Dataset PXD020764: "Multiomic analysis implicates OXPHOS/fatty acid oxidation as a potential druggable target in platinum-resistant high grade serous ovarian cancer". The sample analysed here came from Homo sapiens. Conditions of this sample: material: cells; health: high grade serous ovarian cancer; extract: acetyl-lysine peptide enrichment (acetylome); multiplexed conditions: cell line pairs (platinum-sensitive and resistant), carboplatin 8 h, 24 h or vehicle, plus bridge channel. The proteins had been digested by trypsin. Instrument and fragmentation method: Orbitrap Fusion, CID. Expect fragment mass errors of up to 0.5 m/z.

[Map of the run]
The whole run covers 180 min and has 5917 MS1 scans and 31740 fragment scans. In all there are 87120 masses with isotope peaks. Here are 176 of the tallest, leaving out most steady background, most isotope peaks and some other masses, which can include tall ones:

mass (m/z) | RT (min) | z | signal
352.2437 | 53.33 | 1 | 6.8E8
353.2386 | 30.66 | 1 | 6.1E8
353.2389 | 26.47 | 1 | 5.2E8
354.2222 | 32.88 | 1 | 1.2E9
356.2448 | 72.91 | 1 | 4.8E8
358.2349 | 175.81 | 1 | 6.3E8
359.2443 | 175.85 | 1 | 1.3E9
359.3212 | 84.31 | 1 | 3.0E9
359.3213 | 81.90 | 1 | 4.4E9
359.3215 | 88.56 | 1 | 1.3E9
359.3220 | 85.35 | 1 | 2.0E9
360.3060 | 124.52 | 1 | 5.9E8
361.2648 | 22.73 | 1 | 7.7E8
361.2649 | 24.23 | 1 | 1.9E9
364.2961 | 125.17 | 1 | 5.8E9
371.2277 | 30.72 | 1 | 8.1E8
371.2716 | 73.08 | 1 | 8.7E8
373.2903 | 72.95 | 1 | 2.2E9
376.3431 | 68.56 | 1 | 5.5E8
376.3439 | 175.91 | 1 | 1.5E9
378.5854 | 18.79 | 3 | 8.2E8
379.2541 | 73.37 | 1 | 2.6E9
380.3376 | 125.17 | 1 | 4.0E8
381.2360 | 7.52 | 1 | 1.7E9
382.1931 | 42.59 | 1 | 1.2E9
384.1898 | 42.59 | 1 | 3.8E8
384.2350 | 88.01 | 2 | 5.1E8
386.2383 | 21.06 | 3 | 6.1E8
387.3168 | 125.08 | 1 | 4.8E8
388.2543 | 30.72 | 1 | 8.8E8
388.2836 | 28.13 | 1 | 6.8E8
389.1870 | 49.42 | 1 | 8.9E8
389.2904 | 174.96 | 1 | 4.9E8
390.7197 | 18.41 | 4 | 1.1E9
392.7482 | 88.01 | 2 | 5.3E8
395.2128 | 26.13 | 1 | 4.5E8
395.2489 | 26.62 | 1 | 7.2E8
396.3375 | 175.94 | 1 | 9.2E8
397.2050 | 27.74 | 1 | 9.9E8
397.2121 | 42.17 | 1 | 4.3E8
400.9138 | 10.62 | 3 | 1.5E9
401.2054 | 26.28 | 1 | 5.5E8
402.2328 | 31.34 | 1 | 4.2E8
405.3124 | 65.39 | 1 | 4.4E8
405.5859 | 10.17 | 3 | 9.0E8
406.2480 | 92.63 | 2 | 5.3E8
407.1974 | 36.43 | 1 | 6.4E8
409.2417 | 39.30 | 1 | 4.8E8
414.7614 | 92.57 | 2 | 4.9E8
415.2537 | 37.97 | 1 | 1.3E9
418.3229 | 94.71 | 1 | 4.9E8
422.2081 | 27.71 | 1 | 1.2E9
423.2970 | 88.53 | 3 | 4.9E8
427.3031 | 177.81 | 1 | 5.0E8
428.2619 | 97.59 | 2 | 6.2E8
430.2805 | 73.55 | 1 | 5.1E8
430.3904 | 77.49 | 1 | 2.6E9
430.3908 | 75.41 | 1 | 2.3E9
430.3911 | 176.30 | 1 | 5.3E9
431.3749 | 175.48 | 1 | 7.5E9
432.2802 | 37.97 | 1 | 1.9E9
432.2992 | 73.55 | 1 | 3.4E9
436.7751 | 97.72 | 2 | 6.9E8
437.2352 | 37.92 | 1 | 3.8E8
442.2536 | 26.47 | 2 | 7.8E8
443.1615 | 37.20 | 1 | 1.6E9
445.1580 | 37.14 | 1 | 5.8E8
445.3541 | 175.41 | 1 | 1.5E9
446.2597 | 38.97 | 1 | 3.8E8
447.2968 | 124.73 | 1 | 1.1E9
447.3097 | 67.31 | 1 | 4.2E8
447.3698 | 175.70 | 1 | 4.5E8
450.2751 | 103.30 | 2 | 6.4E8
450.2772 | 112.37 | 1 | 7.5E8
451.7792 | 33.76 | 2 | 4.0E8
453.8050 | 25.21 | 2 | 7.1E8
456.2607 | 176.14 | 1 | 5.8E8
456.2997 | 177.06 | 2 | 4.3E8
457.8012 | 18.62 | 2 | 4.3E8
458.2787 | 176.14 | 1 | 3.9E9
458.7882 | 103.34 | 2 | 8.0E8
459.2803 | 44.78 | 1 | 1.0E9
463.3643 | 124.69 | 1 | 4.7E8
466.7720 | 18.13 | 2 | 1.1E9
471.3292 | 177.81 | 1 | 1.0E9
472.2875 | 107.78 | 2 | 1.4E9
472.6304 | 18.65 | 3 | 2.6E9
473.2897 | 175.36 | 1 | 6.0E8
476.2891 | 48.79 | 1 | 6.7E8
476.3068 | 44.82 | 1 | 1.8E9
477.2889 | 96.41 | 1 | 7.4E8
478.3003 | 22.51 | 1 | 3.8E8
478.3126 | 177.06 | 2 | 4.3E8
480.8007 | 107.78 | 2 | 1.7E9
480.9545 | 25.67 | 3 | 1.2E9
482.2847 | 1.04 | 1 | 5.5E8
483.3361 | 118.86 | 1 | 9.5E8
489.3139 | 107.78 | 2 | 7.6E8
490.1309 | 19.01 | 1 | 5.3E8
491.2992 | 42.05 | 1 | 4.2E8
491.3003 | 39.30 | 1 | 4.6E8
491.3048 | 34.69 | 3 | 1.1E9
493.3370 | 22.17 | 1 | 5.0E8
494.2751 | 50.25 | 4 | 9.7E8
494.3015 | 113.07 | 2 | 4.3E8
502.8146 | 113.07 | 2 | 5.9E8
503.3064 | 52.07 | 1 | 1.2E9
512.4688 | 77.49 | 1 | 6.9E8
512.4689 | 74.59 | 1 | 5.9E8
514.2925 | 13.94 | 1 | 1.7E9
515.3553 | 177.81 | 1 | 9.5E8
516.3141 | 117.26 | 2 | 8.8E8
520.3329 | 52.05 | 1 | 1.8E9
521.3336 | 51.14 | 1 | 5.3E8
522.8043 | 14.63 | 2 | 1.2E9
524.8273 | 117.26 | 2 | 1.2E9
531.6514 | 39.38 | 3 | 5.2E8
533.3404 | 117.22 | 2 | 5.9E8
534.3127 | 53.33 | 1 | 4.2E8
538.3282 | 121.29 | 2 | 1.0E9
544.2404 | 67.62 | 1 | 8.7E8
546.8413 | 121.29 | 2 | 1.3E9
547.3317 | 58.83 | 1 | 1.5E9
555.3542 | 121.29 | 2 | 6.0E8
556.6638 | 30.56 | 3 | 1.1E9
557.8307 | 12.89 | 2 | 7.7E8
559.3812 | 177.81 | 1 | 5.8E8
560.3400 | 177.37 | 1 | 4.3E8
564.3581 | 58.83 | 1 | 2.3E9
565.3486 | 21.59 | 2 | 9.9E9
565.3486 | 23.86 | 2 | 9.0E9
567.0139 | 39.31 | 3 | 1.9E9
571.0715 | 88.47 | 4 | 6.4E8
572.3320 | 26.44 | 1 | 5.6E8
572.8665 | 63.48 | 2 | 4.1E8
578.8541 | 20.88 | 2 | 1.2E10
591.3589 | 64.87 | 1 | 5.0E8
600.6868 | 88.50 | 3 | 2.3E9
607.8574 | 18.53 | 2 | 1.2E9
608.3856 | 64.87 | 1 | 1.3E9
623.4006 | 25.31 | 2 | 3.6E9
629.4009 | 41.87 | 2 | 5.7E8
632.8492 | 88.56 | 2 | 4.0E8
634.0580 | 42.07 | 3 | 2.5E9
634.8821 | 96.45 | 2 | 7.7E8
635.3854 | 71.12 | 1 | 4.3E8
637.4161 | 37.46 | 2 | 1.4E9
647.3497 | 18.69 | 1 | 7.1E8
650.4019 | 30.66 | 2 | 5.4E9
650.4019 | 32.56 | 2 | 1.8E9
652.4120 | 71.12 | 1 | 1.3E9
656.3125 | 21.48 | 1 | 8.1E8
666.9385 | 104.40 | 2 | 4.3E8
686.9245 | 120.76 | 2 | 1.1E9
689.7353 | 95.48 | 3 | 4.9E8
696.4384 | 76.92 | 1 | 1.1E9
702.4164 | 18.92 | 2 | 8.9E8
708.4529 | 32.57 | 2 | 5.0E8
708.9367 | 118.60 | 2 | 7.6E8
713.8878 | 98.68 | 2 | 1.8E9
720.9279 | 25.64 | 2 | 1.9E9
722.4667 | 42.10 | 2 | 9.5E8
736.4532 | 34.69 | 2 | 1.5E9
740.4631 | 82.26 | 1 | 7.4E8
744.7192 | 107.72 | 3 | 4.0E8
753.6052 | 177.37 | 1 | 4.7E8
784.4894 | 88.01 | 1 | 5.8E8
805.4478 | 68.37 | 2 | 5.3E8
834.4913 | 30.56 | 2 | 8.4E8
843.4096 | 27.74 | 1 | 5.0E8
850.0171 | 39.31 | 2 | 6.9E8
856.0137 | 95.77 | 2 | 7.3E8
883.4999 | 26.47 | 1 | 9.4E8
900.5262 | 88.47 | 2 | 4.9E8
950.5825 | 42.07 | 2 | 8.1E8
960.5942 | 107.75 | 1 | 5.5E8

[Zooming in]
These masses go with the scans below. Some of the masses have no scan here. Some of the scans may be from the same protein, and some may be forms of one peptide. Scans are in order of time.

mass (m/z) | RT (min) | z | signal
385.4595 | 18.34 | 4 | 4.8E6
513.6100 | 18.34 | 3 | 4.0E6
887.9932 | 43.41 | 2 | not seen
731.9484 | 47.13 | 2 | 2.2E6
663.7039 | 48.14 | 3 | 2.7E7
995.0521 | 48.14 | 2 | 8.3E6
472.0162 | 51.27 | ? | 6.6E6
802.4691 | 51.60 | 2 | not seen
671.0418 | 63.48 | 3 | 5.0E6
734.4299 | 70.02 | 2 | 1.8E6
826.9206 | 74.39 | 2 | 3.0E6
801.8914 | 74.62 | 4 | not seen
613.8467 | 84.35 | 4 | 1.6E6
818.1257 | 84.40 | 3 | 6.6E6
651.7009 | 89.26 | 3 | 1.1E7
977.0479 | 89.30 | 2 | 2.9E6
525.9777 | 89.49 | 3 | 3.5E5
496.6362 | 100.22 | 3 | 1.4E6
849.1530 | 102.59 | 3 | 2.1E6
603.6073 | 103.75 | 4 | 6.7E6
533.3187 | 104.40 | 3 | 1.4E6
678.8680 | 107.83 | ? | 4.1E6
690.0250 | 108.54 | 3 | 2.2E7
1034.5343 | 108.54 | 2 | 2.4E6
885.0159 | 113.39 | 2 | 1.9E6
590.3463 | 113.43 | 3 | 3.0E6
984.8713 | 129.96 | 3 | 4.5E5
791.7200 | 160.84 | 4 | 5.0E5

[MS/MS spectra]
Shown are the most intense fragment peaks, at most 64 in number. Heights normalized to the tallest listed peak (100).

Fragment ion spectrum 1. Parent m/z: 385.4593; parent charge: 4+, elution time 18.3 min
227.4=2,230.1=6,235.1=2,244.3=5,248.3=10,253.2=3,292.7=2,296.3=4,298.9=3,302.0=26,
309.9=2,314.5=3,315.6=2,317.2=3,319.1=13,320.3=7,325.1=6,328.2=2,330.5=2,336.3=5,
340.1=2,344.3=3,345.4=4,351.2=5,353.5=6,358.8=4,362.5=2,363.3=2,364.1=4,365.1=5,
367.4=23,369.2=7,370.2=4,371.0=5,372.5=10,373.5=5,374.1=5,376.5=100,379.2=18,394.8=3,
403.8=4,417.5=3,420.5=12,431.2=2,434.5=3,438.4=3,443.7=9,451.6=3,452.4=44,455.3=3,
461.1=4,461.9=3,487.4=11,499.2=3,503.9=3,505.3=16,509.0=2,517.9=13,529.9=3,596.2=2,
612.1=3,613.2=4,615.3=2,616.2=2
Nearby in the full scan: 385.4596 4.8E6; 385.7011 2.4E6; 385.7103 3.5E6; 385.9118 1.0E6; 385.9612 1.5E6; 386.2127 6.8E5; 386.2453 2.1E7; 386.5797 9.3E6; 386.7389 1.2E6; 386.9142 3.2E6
Explained peaks:
376.5: y1
505.3: y2
344.3: b1
367.4: b4++
452.4: b5++
302.0: b5+++
517.9: b6++
487.4: y2-H2O
443.7: b5-NH3++ or b5-H2O++
Rank 1: [TMT6plex]-NHDHK[Acetyl]MEK[TMT6plex]
Conf.: 0.98
Source protein: Histone acetyltransferase p300 (EP300, Q09472)

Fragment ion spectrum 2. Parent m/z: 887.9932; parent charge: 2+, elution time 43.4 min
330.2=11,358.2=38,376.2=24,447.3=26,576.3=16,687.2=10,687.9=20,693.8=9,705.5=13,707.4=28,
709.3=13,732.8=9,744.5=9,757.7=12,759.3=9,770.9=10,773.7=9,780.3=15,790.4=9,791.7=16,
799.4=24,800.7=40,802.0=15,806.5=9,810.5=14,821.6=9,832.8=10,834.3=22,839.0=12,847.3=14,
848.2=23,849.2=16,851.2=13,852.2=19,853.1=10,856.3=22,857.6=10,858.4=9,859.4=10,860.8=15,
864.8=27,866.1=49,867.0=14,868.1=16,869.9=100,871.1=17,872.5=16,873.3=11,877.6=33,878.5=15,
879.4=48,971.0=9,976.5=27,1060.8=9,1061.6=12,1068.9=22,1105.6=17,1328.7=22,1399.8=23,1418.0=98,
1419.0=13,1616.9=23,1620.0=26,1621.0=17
Explained peaks:
376.2: y1
447.3: y2
576.3: y3
707.4: y4
877.6: y5
976.5: y6
1105.6: y7
1418.0: y10
358.2: b1
799.4: b5
1328.7: b9
1399.8: b10
330.2: a1
879.4: precursor-H2O++
878.5: y5 isotope
1419.0: y10 isotope
Rank 1: [TMT6plex]-QPSQEVK[Acetyl]MEAK[TMT6plex]
Conf.: 0.99
Source protein: Histone acetyltransferase p300 (EP300, Q09472)

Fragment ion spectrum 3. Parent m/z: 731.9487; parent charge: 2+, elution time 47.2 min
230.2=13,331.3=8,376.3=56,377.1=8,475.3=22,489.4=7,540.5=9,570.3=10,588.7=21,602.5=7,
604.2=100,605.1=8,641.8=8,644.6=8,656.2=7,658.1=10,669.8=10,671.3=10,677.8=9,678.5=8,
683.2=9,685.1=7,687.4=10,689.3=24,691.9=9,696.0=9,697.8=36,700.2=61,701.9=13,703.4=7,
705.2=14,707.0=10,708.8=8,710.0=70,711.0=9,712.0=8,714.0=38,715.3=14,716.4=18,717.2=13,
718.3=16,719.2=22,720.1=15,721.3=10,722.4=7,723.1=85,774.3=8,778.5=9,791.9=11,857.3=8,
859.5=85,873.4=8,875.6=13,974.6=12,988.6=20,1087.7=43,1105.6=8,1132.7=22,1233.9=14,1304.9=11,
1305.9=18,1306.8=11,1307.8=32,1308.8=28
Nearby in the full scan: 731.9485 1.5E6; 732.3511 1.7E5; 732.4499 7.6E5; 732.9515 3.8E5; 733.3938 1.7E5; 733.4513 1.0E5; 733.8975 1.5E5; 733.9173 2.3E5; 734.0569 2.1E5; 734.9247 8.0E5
Explained peaks:
376.3: y1
475.3: y2
588.7: y3
689.3: y4
859.5: y5
974.6: y6
1132.7: y8
331.3: b1
489.4: b3
604.2: b4
774.3: b5
875.6: b6
988.6: b7
1087.7: b8
570.3: y3-H2O
857.3: b6-H2O
723.1: precursor-H2O++
377.1: y1 isotope
605.1: b4 isotope
Rank 1: [TMT6plex]-TGTDK[Acetyl]TLVK[TMT6plex]
Conf.: 0.99
Source protein: Coactosin-like protein (COTL1, Q14019)

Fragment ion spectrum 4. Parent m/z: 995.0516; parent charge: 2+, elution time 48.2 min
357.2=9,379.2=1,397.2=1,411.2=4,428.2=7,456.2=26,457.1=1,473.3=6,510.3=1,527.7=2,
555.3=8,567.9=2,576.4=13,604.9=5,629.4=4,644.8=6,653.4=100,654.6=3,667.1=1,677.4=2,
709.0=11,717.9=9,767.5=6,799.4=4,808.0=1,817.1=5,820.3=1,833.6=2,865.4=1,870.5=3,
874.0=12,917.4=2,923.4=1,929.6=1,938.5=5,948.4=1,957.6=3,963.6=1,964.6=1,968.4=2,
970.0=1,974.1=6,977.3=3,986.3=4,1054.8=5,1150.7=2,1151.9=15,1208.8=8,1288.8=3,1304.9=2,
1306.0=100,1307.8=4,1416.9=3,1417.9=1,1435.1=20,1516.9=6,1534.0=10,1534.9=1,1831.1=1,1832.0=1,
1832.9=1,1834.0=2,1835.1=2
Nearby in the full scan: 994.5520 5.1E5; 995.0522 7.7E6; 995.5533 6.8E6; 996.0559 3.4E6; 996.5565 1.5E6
Explained peaks:
473.3: y2
629.4: y3
799.4: y4
870.5: y5
957.6: y6
1054.8: y7
1151.9: y8
576.4: y8++
1208.8: y9
604.9: y9++
1306.0: y10
653.4: y10++
1435.1: y11
717.9: y11++
1534.0: y12
767.5: y12++
817.1: y13++
874.0: y14++
938.5: y15++
357.2: b3
456.2: b4
555.3: b5
1516.9: b14
1288.8: y10-NH3
1416.9: y11-H2O
709.0: y11-H2O++
428.2: a4
986.3: precursor-H2O++
457.1: b4 isotope
1534.9: y12 isotope
Rank 1: [Acetyl]-AENVVEPGPPSAK[Acetyl]RPK[TMT6plex]
Conf.: 0.99
Source protein: Histone acetyltransferase p300 (EP300, Q09472)

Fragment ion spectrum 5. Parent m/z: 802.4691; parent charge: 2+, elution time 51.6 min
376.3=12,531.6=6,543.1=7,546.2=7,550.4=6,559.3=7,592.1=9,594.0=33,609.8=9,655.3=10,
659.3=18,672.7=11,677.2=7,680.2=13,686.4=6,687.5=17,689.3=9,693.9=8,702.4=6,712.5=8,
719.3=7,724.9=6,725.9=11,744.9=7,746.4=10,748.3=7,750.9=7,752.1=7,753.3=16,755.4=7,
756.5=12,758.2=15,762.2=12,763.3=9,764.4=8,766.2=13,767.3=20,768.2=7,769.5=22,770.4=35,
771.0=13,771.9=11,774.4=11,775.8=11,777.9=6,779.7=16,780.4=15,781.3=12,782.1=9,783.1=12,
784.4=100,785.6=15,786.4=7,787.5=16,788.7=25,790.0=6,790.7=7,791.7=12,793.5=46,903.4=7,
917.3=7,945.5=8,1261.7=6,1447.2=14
Explained peaks:
376.3: y1
788.7: y4
1261.7: y8
559.3: b3
687.5: b4
945.5: b6
793.5: precursor-H2O++
Rank 1: [TMT6plex]-LSEQEELK[Acetyl]K[TMT6plex]
Conf.: 0.99
Source protein: Structural maintenance of chromosomes flexible hinge domain-containing protein 1 (SMCHD1, A6NHR9)

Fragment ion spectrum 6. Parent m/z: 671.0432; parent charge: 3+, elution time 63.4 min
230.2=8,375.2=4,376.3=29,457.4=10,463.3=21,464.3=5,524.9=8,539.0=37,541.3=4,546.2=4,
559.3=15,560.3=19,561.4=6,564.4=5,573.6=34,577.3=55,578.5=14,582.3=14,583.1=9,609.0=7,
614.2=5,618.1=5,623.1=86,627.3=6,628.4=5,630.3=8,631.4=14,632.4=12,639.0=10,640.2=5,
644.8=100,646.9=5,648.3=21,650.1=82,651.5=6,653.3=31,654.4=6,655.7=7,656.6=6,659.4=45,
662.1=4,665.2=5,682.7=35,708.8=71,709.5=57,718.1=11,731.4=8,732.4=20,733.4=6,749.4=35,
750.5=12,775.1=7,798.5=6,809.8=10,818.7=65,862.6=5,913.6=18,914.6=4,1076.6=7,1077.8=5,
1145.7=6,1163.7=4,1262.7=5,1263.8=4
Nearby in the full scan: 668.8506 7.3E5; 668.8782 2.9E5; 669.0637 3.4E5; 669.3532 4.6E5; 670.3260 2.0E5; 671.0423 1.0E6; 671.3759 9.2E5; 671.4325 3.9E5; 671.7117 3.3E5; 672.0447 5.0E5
Explained peaks:
376.3: y1
463.3: y2
577.3: y3
648.3: y4
749.4: y5
798.5: b5
913.6: b6
457.4: b6++
1076.6: b7
539.0: b7++
1163.7: b8
582.3: b8++
1262.7: b9
682.7: b10++
718.1: b11++
775.1: b12++
818.7: b13++
559.3: y3-H2O
560.3: y3-NH3
630.3: y4-H2O
631.4: y4-NH3
731.4: y5-H2O
732.4: y5-NH3
708.8: b11-H2O++
809.8: b13-H2O++ or b13-NH3++
464.3: y2 isotope
561.4: y3-NH3 isotope
578.5: y3 isotope
733.4: y5-NH3 isotope
750.5: y5 isotope
914.6: b6 isotope
1077.8: b7 isotope
1263.8: b9 isotope
Rank 1: [TMT6plex]-IVADK[Acetyl]DYSVTANSK[TMT6plex]
Conf.: 0.99
Source protein: L-lactate dehydrogenase B chain (LDHB, P07195)

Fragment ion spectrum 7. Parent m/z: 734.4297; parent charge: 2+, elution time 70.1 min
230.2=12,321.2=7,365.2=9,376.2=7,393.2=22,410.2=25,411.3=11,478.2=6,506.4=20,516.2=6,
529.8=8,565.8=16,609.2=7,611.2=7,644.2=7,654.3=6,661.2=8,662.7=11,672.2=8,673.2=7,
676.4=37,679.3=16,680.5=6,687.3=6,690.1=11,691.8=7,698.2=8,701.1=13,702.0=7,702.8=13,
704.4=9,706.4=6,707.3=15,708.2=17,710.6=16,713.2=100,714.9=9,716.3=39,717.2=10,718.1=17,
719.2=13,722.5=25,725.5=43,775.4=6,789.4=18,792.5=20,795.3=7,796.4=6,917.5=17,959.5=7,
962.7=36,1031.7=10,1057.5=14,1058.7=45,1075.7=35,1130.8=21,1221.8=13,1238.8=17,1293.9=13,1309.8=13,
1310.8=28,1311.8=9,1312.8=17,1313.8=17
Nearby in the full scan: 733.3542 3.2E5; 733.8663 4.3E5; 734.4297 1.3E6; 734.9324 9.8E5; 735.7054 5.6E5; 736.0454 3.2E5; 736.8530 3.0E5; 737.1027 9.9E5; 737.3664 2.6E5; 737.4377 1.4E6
Explained peaks:
679.3: y5
792.5: y6
962.7: y7
1075.7: y8
393.2: b1
506.4: b2
676.4: b3
789.4: b4
917.5: b5
1031.7: b6
1130.8: b7
565.8: b7++
1293.9: b8
321.2: y2-NH3
775.4: y6-NH3
1058.7: y8-NH3
365.2: a1
478.2: a2
725.5: precursor-H2O++
680.5: y5 isotope
Rank 1: [TMT6plex]-YIK[Acetyl]LQNVYR
Conf.: 0.99
Source protein: NEDD8-activating enzyme E1 regulatory subunit (NAE1, Q13564)

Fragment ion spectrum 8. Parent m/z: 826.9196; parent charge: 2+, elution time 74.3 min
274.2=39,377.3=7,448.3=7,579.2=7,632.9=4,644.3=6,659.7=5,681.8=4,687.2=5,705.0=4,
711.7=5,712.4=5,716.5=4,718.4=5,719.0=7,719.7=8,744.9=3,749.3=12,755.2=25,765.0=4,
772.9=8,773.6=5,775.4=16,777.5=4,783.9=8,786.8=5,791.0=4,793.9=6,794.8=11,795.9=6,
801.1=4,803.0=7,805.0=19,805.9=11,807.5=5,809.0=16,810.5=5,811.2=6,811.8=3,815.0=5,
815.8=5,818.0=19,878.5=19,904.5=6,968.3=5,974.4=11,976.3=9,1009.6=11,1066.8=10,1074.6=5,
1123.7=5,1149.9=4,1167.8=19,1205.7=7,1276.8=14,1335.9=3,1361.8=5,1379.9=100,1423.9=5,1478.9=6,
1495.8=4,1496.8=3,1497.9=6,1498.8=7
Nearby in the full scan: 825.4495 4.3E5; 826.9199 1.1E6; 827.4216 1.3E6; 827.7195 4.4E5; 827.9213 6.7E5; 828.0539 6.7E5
Explained peaks:
274.2: y2
775.4: y7
904.5: y8
1074.6: y9
1205.7: y10
1276.8: y11
377.3: b1
448.3: b2
749.3: b4
878.5: b5
1009.6: b6
1066.8: b7
1167.8: b8
1379.9: b10
1478.9: b11
1361.8: b10-H2O
818.0: precursor-H2O++
Rank 1: [TMT6plex]-FAMK[Acetyl]EMGTPDVR
Conf.: 0.99
Source protein: Large ribosomal subunit protein eL31 (RPL31, P62899)

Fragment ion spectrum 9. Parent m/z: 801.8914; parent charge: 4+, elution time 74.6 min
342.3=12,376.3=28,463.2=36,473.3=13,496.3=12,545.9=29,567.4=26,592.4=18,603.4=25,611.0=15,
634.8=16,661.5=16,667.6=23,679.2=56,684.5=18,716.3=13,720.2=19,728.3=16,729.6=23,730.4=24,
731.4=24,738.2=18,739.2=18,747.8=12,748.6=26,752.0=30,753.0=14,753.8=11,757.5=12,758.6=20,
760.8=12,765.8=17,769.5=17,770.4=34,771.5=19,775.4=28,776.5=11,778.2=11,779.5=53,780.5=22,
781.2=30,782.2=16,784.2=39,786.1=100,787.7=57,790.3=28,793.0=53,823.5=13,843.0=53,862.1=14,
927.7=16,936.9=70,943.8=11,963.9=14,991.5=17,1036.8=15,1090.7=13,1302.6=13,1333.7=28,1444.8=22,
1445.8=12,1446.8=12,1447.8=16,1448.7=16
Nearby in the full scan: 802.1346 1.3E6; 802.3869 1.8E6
Explained peaks:
376.3: y1
463.2: y2
592.4: y3
679.2: y4
567.4: y8++
823.5: y13++
936.9: y15++
731.4: b4
991.5: b6
496.3: b6++
1090.7: b7
545.9: b7++
603.4: b8++
1333.7: b9
667.6: b9++
775.4: y5-NH3 or y12++
1036.8: b16++ or y7
Rank 1: [TMT6plex]-MEAK[Acetyl]MEVDQPEPADTQPEDISESK[TMT6plex]
Conf.: 0.99
Source protein: Histone acetyltransferase p300 (EP300, Q09472)

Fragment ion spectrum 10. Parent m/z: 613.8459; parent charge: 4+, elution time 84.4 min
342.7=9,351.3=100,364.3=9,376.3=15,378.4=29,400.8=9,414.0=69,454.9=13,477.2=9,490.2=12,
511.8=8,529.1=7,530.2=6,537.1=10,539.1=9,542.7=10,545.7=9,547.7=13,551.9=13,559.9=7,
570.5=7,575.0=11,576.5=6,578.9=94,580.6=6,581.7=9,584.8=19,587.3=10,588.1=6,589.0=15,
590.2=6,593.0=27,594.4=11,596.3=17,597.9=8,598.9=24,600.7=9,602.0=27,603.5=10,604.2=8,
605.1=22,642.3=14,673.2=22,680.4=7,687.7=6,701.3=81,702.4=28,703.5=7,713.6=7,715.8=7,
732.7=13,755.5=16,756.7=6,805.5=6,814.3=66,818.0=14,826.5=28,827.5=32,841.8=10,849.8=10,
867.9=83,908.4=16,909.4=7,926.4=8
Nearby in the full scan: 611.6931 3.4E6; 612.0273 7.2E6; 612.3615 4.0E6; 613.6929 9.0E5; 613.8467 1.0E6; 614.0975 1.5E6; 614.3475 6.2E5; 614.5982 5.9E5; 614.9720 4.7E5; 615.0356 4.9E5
Explained peaks:
376.3: y1
490.2: y2
604.2: y3
701.3: y4
351.3: y4++
400.8: y5++
680.4: y10++
715.8: y11++
814.3: y13++
755.5: b4
378.4: b4++
826.5: b5
414.0: b5++
511.8: b7++
587.3: y3-NH3
702.4: y4 isotope
756.7: b4 isotope
Rank 1: [TMT6plex]-EK[Acetyl]LIAPVAEEEATVPNNK[TMT6plex]
Conf.: 0.99
Source protein: L-lactate dehydrogenase B chain (LDHB, P07195)

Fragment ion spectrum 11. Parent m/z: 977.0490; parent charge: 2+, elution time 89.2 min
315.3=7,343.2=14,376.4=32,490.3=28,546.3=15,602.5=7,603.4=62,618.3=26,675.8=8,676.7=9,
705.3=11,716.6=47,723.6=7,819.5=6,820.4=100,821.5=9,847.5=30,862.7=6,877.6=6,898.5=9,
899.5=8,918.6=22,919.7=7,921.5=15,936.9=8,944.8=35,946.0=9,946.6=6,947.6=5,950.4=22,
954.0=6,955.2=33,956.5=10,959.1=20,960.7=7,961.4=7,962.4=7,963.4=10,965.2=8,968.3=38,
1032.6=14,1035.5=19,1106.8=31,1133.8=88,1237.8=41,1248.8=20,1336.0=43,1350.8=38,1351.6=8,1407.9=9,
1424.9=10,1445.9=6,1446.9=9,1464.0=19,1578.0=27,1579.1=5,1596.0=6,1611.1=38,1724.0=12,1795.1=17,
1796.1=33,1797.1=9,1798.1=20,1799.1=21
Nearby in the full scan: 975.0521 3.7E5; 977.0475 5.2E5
Explained peaks:
376.4: y1
546.3: y2
603.4: y3
716.6: y4
847.5: y5
918.6: y6
1032.6: y7
1133.8: y8
1248.8: y9
1336.0: y10
1464.0: y11
1611.1: y12
343.2: b1
490.3: b2
618.3: b3
705.3: b4
820.4: b5
921.5: b6
1035.5: b7
1106.8: b8
1237.8: b9
1350.8: b10
1407.9: b11
1578.0: b12
1445.9: y11-H2O
1446.9: y11-NH3
723.6: y11-H2O++
315.3: a1
968.3: precursor-H2O++
821.5: b5 isotope
919.7: y6 isotope
1351.6: b10 isotope
1579.1: b12 isotope
Rank 1: [TMT6plex]-LFQSDTNAMLGK[Acetyl]K[TMT6plex]
Conf.: 0.99
Source protein: YEATS domain-containing protein 4 (YEATS4, O95619)

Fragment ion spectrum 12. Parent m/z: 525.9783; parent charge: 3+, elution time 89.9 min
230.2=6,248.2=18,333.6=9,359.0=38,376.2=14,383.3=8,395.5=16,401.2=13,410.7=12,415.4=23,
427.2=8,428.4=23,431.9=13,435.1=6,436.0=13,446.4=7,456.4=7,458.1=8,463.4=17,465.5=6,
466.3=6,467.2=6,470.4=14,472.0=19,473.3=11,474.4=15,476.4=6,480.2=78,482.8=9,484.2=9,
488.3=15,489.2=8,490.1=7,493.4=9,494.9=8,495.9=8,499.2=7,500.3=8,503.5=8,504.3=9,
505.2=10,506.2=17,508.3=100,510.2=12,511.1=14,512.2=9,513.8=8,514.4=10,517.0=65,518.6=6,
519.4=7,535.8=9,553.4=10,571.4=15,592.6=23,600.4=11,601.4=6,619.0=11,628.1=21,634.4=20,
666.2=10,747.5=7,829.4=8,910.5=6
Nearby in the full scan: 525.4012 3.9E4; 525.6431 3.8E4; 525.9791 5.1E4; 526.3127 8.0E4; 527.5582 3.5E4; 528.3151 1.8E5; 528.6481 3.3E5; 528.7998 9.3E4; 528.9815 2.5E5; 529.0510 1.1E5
Explained peaks:
506.2: y4
634.4: y5
747.5: y6
910.5: y7
553.4: b3
829.4: b5
415.4: b5++
472.0: b6++
535.8: b7++
571.4: b8++
628.1: b9++
488.3: y4-H2O
Rank 1: [TMT6plex]-HSVIYIQAIFR
Conf.: 0.99
Source protein: Abnormal spindle-like microcephaly-associated protein (ASPM, Q8IZT6)

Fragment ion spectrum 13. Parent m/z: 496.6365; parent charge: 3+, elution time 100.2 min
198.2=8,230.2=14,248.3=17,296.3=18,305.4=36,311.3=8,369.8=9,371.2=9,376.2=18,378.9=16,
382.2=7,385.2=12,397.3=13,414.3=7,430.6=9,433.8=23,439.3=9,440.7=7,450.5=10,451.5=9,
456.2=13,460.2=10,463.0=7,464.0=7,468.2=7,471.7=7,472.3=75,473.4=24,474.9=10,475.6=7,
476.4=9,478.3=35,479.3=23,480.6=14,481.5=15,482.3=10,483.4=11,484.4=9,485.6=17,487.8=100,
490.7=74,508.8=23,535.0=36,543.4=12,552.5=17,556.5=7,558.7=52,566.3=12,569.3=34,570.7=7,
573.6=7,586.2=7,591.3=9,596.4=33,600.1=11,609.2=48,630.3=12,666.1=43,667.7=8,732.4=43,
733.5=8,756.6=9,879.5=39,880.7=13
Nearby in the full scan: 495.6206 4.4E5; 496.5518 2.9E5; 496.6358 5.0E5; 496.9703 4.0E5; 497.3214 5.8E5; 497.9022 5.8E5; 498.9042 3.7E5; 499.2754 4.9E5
Explained peaks:
385.2: y3
472.3: y4
305.4: y5++
378.9: y6++
460.2: y7++
456.2: b2
569.3: b3
732.4: b4
879.5: b5
440.7: b5++
508.8: b6++
552.5: b7++
543.4: b7-H2O++
609.2: y5 or b8++
490.7: precursor-H2O+++
473.4: y4 isotope
733.5: b4 isotope
Rank 1: [TMT6plex]-LLLYFHSIPR
Conf.: 0.99
Source protein: Pleckstrin homology domain-containing family G member 4B (PLEKHG4B, Q96PX9)

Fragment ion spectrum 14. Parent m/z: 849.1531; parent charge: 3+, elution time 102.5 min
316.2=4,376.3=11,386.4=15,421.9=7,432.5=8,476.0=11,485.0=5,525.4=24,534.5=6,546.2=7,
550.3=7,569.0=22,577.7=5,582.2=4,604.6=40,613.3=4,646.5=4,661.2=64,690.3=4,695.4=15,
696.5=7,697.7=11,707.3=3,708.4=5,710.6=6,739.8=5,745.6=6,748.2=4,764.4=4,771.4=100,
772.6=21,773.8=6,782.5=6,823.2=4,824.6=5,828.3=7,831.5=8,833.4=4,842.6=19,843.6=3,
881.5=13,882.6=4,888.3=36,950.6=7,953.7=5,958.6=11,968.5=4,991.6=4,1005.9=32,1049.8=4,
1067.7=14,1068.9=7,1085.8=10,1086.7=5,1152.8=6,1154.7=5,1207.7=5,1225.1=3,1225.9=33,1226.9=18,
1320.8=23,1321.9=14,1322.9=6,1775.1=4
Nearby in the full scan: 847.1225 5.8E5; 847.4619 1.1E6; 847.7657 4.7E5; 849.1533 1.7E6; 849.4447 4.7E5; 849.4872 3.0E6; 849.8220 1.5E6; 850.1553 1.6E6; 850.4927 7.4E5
Explained peaks:
376.3: y1
842.6: y5
421.9: y5++
1152.8: y7
1320.8: y9
582.2: b4
695.4: b5
782.5: b6
881.5: b7
968.5: b8
1067.7: b9
1154.7: b10
1225.9: b11
613.3: b11++
697.7: b13++
1775.1: b16
888.3: b16++
1085.8: b19++
764.4: b6-H2O
950.6: b8-H2O
1049.8: b9-H2O
569.0: b10-H2O++
1207.7: b11-H2O
604.6: b11-H2O++
991.6: b18-H2O++
386.4: y4++ or a2
771.4: b14++ or y4
1226.9: b11 isotope
1321.9: y9 isotope
Rank 1: [TMT6plex]-PSPAISVSVSAPAFYAPQK[Acetyl]K[TMT6plex]
Conf.: 0.98
Source protein: Zyxin (ZYX, Q15942)

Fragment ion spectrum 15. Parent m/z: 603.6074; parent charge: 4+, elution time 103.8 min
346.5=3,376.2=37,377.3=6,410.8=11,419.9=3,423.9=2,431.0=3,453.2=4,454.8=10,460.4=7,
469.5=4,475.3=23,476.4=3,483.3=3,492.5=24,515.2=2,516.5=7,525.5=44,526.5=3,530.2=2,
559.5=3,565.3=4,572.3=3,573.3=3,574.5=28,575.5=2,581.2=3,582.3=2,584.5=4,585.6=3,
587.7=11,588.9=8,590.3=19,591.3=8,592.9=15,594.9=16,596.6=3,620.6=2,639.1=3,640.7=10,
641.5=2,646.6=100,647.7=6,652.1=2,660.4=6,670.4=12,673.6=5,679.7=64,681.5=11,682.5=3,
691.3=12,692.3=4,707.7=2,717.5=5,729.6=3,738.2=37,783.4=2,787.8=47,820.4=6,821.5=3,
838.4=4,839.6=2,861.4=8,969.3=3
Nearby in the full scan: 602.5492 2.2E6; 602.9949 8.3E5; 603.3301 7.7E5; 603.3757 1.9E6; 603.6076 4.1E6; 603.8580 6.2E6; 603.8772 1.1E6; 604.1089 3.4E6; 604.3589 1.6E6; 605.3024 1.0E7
Explained peaks:
376.2: y1
475.3: y2
590.3: y3
691.3: y4
838.4: y5
681.5: b8++
454.8: b8+++
738.2: b9++
492.5: b9+++
787.8: b10++
574.5: b11+++
646.6: b13+++
679.7: b14+++
820.4: y5-H2O
717.5: a3
525.5: b10+++ or y7++
377.3: y1 isotope
476.4: y2 isotope
591.3: y3 isotope
692.3: y4 isotope
821.5: y5-H2O isotope
839.6: y5 isotope
Rank 1: [TMT6plex]-K[TMT6plex]GTHFNFAIVFTDVK[TMT6plex]
Conf.: 0.99
Source protein: Histone deacetylase complex subunit SAP18 (SAP18, O00422)

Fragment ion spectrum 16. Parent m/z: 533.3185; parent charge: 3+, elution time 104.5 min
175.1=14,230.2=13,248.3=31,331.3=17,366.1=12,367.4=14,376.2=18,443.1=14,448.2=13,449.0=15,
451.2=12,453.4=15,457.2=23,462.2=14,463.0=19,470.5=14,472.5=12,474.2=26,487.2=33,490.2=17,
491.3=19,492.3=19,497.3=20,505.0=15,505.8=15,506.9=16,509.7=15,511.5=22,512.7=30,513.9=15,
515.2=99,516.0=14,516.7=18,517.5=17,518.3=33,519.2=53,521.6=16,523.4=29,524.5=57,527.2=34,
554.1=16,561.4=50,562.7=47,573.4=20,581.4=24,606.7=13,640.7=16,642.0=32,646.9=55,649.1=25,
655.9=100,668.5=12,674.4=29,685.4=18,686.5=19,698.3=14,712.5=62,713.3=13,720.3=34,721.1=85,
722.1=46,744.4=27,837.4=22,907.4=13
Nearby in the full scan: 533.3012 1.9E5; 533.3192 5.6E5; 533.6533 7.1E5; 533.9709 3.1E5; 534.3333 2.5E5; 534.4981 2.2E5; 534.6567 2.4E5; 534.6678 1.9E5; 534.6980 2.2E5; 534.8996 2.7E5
Explained peaks:
175.1: y1
474.2: y3
561.4: y4
674.4: y5
837.4: y6
463.0: b5++
519.2: b6++
562.7: b7++
655.9: b8++
712.5: b9++
581.4: b3-NH3
Rank 1: [TMT6plex]-LRVYYLSWLR
Conf.: 0.99
Source protein: TRAF2 and NCK-interacting protein kinase (TNIK, Q9UKE5) (or a close relative)

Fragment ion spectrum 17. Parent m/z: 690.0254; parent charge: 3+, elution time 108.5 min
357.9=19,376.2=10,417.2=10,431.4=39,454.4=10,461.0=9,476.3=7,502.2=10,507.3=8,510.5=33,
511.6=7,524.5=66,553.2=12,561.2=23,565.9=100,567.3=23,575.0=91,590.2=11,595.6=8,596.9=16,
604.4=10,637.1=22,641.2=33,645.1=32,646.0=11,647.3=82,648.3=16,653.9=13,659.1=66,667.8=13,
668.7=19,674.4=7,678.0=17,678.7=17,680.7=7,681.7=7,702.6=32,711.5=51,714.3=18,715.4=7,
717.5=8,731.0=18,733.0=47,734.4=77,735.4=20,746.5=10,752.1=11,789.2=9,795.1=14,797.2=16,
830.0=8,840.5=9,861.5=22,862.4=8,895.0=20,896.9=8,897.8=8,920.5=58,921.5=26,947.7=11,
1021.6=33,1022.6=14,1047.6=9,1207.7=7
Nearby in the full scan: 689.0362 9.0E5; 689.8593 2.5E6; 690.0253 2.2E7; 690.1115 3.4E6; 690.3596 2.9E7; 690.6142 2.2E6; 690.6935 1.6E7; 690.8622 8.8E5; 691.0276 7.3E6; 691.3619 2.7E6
Explained peaks:
476.3: y4
590.2: y5
647.3: y6
734.4: y7
920.5: y8
461.0: y8++
1021.6: y9
1207.7: y10
604.4: y10++
678.0: y11++
454.4: b2
567.3: b3
714.3: b4
357.9: b4++
861.5: b5
431.4: b5++
1047.6: b6
524.5: b6++
575.0: b7++
667.8: b8++
711.5: b9++
797.2: b11++
840.5: b12++
896.9: b13++
947.7: b14++
565.9: b7-H2O++
659.1: b8-H2O++
731.0: b10-H2O++
648.3: y6 isotope
715.4: b4 isotope
735.4: y7 isotope
862.4: b5 isotope
921.5: y8 isotope
1022.6: y9 isotope
Rank 1: [TMT6plex]-SHIFFWTWSGNSLTR
Conf.: 0.99
Source protein: Echinoderm microtubule-associated protein-like 4 (EML4, Q9HC35)

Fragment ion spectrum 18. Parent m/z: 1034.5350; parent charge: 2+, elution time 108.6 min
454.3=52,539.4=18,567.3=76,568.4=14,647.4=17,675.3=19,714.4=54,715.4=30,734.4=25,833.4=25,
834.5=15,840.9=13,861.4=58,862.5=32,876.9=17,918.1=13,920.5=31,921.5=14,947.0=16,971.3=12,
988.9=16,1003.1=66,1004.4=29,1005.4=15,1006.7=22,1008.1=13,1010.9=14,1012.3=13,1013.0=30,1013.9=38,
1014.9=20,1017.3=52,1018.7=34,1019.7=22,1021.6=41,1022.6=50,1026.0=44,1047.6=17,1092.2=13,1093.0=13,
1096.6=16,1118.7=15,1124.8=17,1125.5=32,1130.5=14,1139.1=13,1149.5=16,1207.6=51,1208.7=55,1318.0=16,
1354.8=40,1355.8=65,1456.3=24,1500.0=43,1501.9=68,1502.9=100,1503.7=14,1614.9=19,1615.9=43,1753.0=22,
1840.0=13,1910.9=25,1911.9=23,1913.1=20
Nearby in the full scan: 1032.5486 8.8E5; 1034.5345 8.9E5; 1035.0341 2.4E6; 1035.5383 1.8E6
The same neutral mass as scan 17, in a different charge state and at about the same time. The peaks in common include scan 17's b4, b5, b6, y6, y7, y8, y9 and y10.
Explained peaks:
647.4: y6
734.4: y7
920.5: y8
1021.6: y9
1207.6: y10
1354.8: y11
1501.9: y12
1614.9: y13
454.3: b2
567.3: b3
714.4: b4
861.4: b5
1047.6: b6
1004.4: y9-NH3
539.4: a3
833.4: a5
568.4: b3 isotope
715.4: b4 isotope
862.5: b5 isotope
921.5: y8 isotope
1005.4: y9-NH3 isotope
Rank 1: [TMT6plex]-SHIFFWTWSGNSLTR
Conf.: 0.99
Source protein: Echinoderm microtubule-associated protein-like 4 (EML4, Q9HC35)

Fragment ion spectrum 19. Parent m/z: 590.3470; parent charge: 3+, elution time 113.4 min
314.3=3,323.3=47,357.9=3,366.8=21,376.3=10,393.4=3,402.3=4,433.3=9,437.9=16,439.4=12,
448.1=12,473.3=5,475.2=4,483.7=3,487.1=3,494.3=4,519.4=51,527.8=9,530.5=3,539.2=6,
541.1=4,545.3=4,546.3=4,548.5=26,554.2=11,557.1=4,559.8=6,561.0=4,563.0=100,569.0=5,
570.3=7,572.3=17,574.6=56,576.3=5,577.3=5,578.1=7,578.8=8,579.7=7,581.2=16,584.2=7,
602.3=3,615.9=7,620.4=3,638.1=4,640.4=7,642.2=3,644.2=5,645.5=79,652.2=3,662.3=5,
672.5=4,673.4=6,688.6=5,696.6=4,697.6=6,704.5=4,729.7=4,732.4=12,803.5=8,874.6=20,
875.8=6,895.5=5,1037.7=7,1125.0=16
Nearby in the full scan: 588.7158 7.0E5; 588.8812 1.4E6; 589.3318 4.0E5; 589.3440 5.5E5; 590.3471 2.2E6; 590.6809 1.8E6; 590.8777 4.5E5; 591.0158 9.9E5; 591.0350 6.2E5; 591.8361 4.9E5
Explained peaks:
376.3: y1
433.3: y2
548.5: y3
645.5: y4
323.3: y4++
732.4: y5
366.8: y5++
895.5: y6
448.1: y6++
640.4: y10++
803.5: b5
874.6: b6
437.9: b6++
1037.7: b7
519.4: b7++
563.0: b8++
439.4: y6-H2O++
672.5: b4-H2O
Rank 1: [TMT6plex]-FILSIAYSPDGK[TMT6plex]
Conf.: 0.99
Source protein: Superkiller complex protein 8 (SKIC8, Q9GZS3)

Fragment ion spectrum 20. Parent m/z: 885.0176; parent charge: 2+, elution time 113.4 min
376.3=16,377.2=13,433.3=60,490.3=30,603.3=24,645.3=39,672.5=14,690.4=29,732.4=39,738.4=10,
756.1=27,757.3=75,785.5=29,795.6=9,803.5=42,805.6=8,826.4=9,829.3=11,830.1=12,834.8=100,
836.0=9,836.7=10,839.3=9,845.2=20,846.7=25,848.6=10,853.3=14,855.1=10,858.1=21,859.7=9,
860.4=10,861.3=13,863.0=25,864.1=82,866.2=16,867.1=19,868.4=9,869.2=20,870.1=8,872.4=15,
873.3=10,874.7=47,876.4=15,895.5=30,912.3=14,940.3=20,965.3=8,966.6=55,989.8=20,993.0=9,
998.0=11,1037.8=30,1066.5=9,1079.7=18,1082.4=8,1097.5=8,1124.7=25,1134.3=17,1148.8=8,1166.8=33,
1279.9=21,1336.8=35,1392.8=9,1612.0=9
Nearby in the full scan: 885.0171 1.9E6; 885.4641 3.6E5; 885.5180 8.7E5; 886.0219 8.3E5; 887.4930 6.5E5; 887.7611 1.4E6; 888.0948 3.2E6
Same neutral mass as scan 19, in a different charge state and at about the same time. Shared peaks include that scan's b5, b6, b7, y1, y2, y4, y5 and y6.
Explained peaks:
376.3: y1
433.3: y2
645.3: y4
732.4: y5
895.5: y6
966.6: y7
1079.7: y8
1166.8: y9
1279.9: y10
1392.8: y11
490.3: b2
603.3: b3
690.4: b4
803.5: b5
874.7: b6
1037.8: b7
1124.7: b8
1336.8: b10
672.5: b4-H2O
785.5: b5-H2O
Rank 1: [TMT6plex]-FILSIAYSPDGK[TMT6plex]
Conf.: 0.99
Source protein: Superkiller complex protein 8 (SKIC8, Q9GZS3)

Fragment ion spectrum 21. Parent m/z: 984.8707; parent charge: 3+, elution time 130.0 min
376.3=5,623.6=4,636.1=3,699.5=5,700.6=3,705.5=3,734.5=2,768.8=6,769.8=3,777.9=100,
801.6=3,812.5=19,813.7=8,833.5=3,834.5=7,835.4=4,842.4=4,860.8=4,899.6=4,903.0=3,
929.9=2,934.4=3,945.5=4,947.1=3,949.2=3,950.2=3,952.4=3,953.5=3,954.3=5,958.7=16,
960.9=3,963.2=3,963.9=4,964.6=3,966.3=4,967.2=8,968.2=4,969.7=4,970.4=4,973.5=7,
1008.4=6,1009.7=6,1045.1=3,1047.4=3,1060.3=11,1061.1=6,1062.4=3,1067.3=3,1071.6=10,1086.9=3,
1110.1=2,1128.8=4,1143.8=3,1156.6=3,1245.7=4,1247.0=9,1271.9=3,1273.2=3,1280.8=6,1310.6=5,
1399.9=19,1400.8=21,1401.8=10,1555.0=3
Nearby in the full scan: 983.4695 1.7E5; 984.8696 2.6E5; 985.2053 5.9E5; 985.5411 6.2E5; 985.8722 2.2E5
Explained peaks:
376.3: y1
705.5: y4
834.5: y5
1245.7: y9
777.9: y12++
899.6: y14++
699.5: b4
812.5: b5
1399.9: b10
903.0: b14++
1060.3: b17++
835.4: y5 isotope
Rank 1: [TMT6plex]-GEK[Acetyl]ILPVFDEPPNPTNVEESLK[TMT6plex]
Conf.: 0.99
Source protein: Tropomodulin-3 (TMOD3, Q9NYL9)

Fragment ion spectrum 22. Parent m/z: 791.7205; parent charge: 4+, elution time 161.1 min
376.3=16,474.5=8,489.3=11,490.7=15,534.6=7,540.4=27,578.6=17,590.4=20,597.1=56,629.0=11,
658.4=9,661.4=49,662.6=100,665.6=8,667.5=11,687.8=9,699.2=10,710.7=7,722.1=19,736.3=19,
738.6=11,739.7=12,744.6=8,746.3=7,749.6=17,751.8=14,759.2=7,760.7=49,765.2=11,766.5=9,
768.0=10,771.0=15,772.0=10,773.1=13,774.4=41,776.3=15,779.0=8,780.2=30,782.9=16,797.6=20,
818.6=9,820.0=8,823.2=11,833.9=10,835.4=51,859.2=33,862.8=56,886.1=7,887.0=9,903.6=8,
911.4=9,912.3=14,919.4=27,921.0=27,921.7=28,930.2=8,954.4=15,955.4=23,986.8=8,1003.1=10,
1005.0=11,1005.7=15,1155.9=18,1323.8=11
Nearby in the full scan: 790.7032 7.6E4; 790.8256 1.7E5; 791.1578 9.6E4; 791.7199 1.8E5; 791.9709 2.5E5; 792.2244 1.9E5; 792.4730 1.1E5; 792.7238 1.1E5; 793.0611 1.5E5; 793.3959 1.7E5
Explained peaks:
376.3: y1
489.3: y2
590.4: y3
661.4: y4
774.4: y5
911.4: y6
629.0: y9++
749.6: y12++
823.2: y13++
921.0: y15++
986.8: y16++
490.7: b4++
540.4: b5++
597.1: b6++
1323.8: b7
662.6: b7++
710.7: b8++
760.7: b9++
862.8: b11++
919.4: b12++
1005.0: b14++
835.4: b18+++
859.2: b19+++
Rank 1: [TMT6plex]-K[TMT6plex]YETVIMPVFGIATPFHIATIK[TMT6plex]
Conf.: 0.99
Source protein: FACT complex subunit SPT16 (SUPT16H, Q9Y5B9)

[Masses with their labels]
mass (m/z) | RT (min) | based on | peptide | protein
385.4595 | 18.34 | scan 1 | [TMT6plex]-NHDHK[Acetyl]MEK[TMT6plex] | EP300
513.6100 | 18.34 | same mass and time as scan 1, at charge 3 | [TMT6plex]-NHDHK[Acetyl]MEK[TMT6plex] | EP300
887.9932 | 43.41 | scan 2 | [TMT6plex]-QPSQEVK[Acetyl]MEAK[TMT6plex] | EP300
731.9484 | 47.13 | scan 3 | [TMT6plex]-TGTDK[Acetyl]TLVK[TMT6plex] | COTL1
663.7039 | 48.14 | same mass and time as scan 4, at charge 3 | [Acetyl]-AENVVEPGPPSAK[Acetyl]RPK[TMT6plex] | EP300
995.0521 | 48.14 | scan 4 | [Acetyl]-AENVVEPGPPSAK[Acetyl]RPK[TMT6plex] | EP300
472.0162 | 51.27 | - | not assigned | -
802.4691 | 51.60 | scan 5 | [TMT6plex]-LSEQEELK[Acetyl]K[TMT6plex] | SMCHD1
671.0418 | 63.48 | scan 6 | [TMT6plex]-IVADK[Acetyl]DYSVTANSK[TMT6plex] | LDHB
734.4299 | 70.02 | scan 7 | [TMT6plex]-YIK[Acetyl]LQNVYR | NAE1
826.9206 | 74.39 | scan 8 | [TMT6plex]-FAMK[Acetyl]EMGTPDVR | RPL31
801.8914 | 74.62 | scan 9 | [TMT6plex]-MEAK[Acetyl]MEVDQPEPADTQPEDISESK[TMT6plex] | EP300
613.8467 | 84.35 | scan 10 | [TMT6plex]-EK[Acetyl]LIAPVAEEEATVPNNK[TMT6plex] | LDHB
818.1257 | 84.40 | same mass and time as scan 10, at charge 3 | [TMT6plex]-EK[Acetyl]LIAPVAEEEATVPNNK[TMT6plex] | LDHB
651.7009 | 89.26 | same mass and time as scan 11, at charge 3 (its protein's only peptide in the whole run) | [TMT6plex]-LFQSDTNAMLGK[Acetyl]K[TMT6plex] | YEATS4 (rests on one peptide)
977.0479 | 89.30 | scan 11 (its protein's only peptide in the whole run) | [TMT6plex]-LFQSDTNAMLGK[Acetyl]K[TMT6plex] | YEATS4 (rests on one peptide)
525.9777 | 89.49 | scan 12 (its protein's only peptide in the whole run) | [TMT6plex]-HSVIYIQAIFR | ASPM (rests on one peptide)
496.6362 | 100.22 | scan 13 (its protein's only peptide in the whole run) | [TMT6plex]-LLLYFHSIPR | PLEKHG4B (rests on one peptide)
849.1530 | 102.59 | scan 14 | [TMT6plex]-PSPAISVSVSAPAFYAPQK[Acetyl]K[TMT6plex] | ZYX
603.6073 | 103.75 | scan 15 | [TMT6plex]-K[TMT6plex]GTHFNFAIVFTDVK[TMT6plex] | SAP18
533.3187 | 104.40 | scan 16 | [TMT6plex]-LRVYYLSWLR | TNIK (or a close relative)
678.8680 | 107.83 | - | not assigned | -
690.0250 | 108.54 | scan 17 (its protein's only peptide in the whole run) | [TMT6plex]-SHIFFWTWSGNSLTR | EML4 (rests on one peptide)
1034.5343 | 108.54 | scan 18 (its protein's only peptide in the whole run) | [TMT6plex]-SHIFFWTWSGNSLTR | EML4 (rests on one peptide)
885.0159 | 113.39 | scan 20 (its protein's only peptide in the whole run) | [TMT6plex]-FILSIAYSPDGK[TMT6plex] | SKIC8 (rests on one peptide)
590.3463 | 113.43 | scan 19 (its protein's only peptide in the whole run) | [TMT6plex]-FILSIAYSPDGK[TMT6plex] | SKIC8 (rests on one peptide)
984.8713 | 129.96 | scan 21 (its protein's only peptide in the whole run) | [TMT6plex]-GEK[Acetyl]ILPVFDEPPNPTNVEESLK[TMT6plex] | TMOD3 (rests on one peptide)
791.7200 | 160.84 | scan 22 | [TMT6plex]-K[TMT6plex]YETVIMPVFGIATPFHIATIK[TMT6plex] | SUPT16H

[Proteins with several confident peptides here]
- Scans 1, 2, 4 and 9: 4 peptides of Histone acetyltransferase p300 (EP300, Q09472). These scans cover residues 2-17, 971-1001 and 1700-1707 of its 2414 residues.
- Scans 6 and 10: 2 peptides of L-lactate dehydrogenase B chain (LDHB, P07195). These scans cover residues 6-23 and 78-91 of its 334 residues.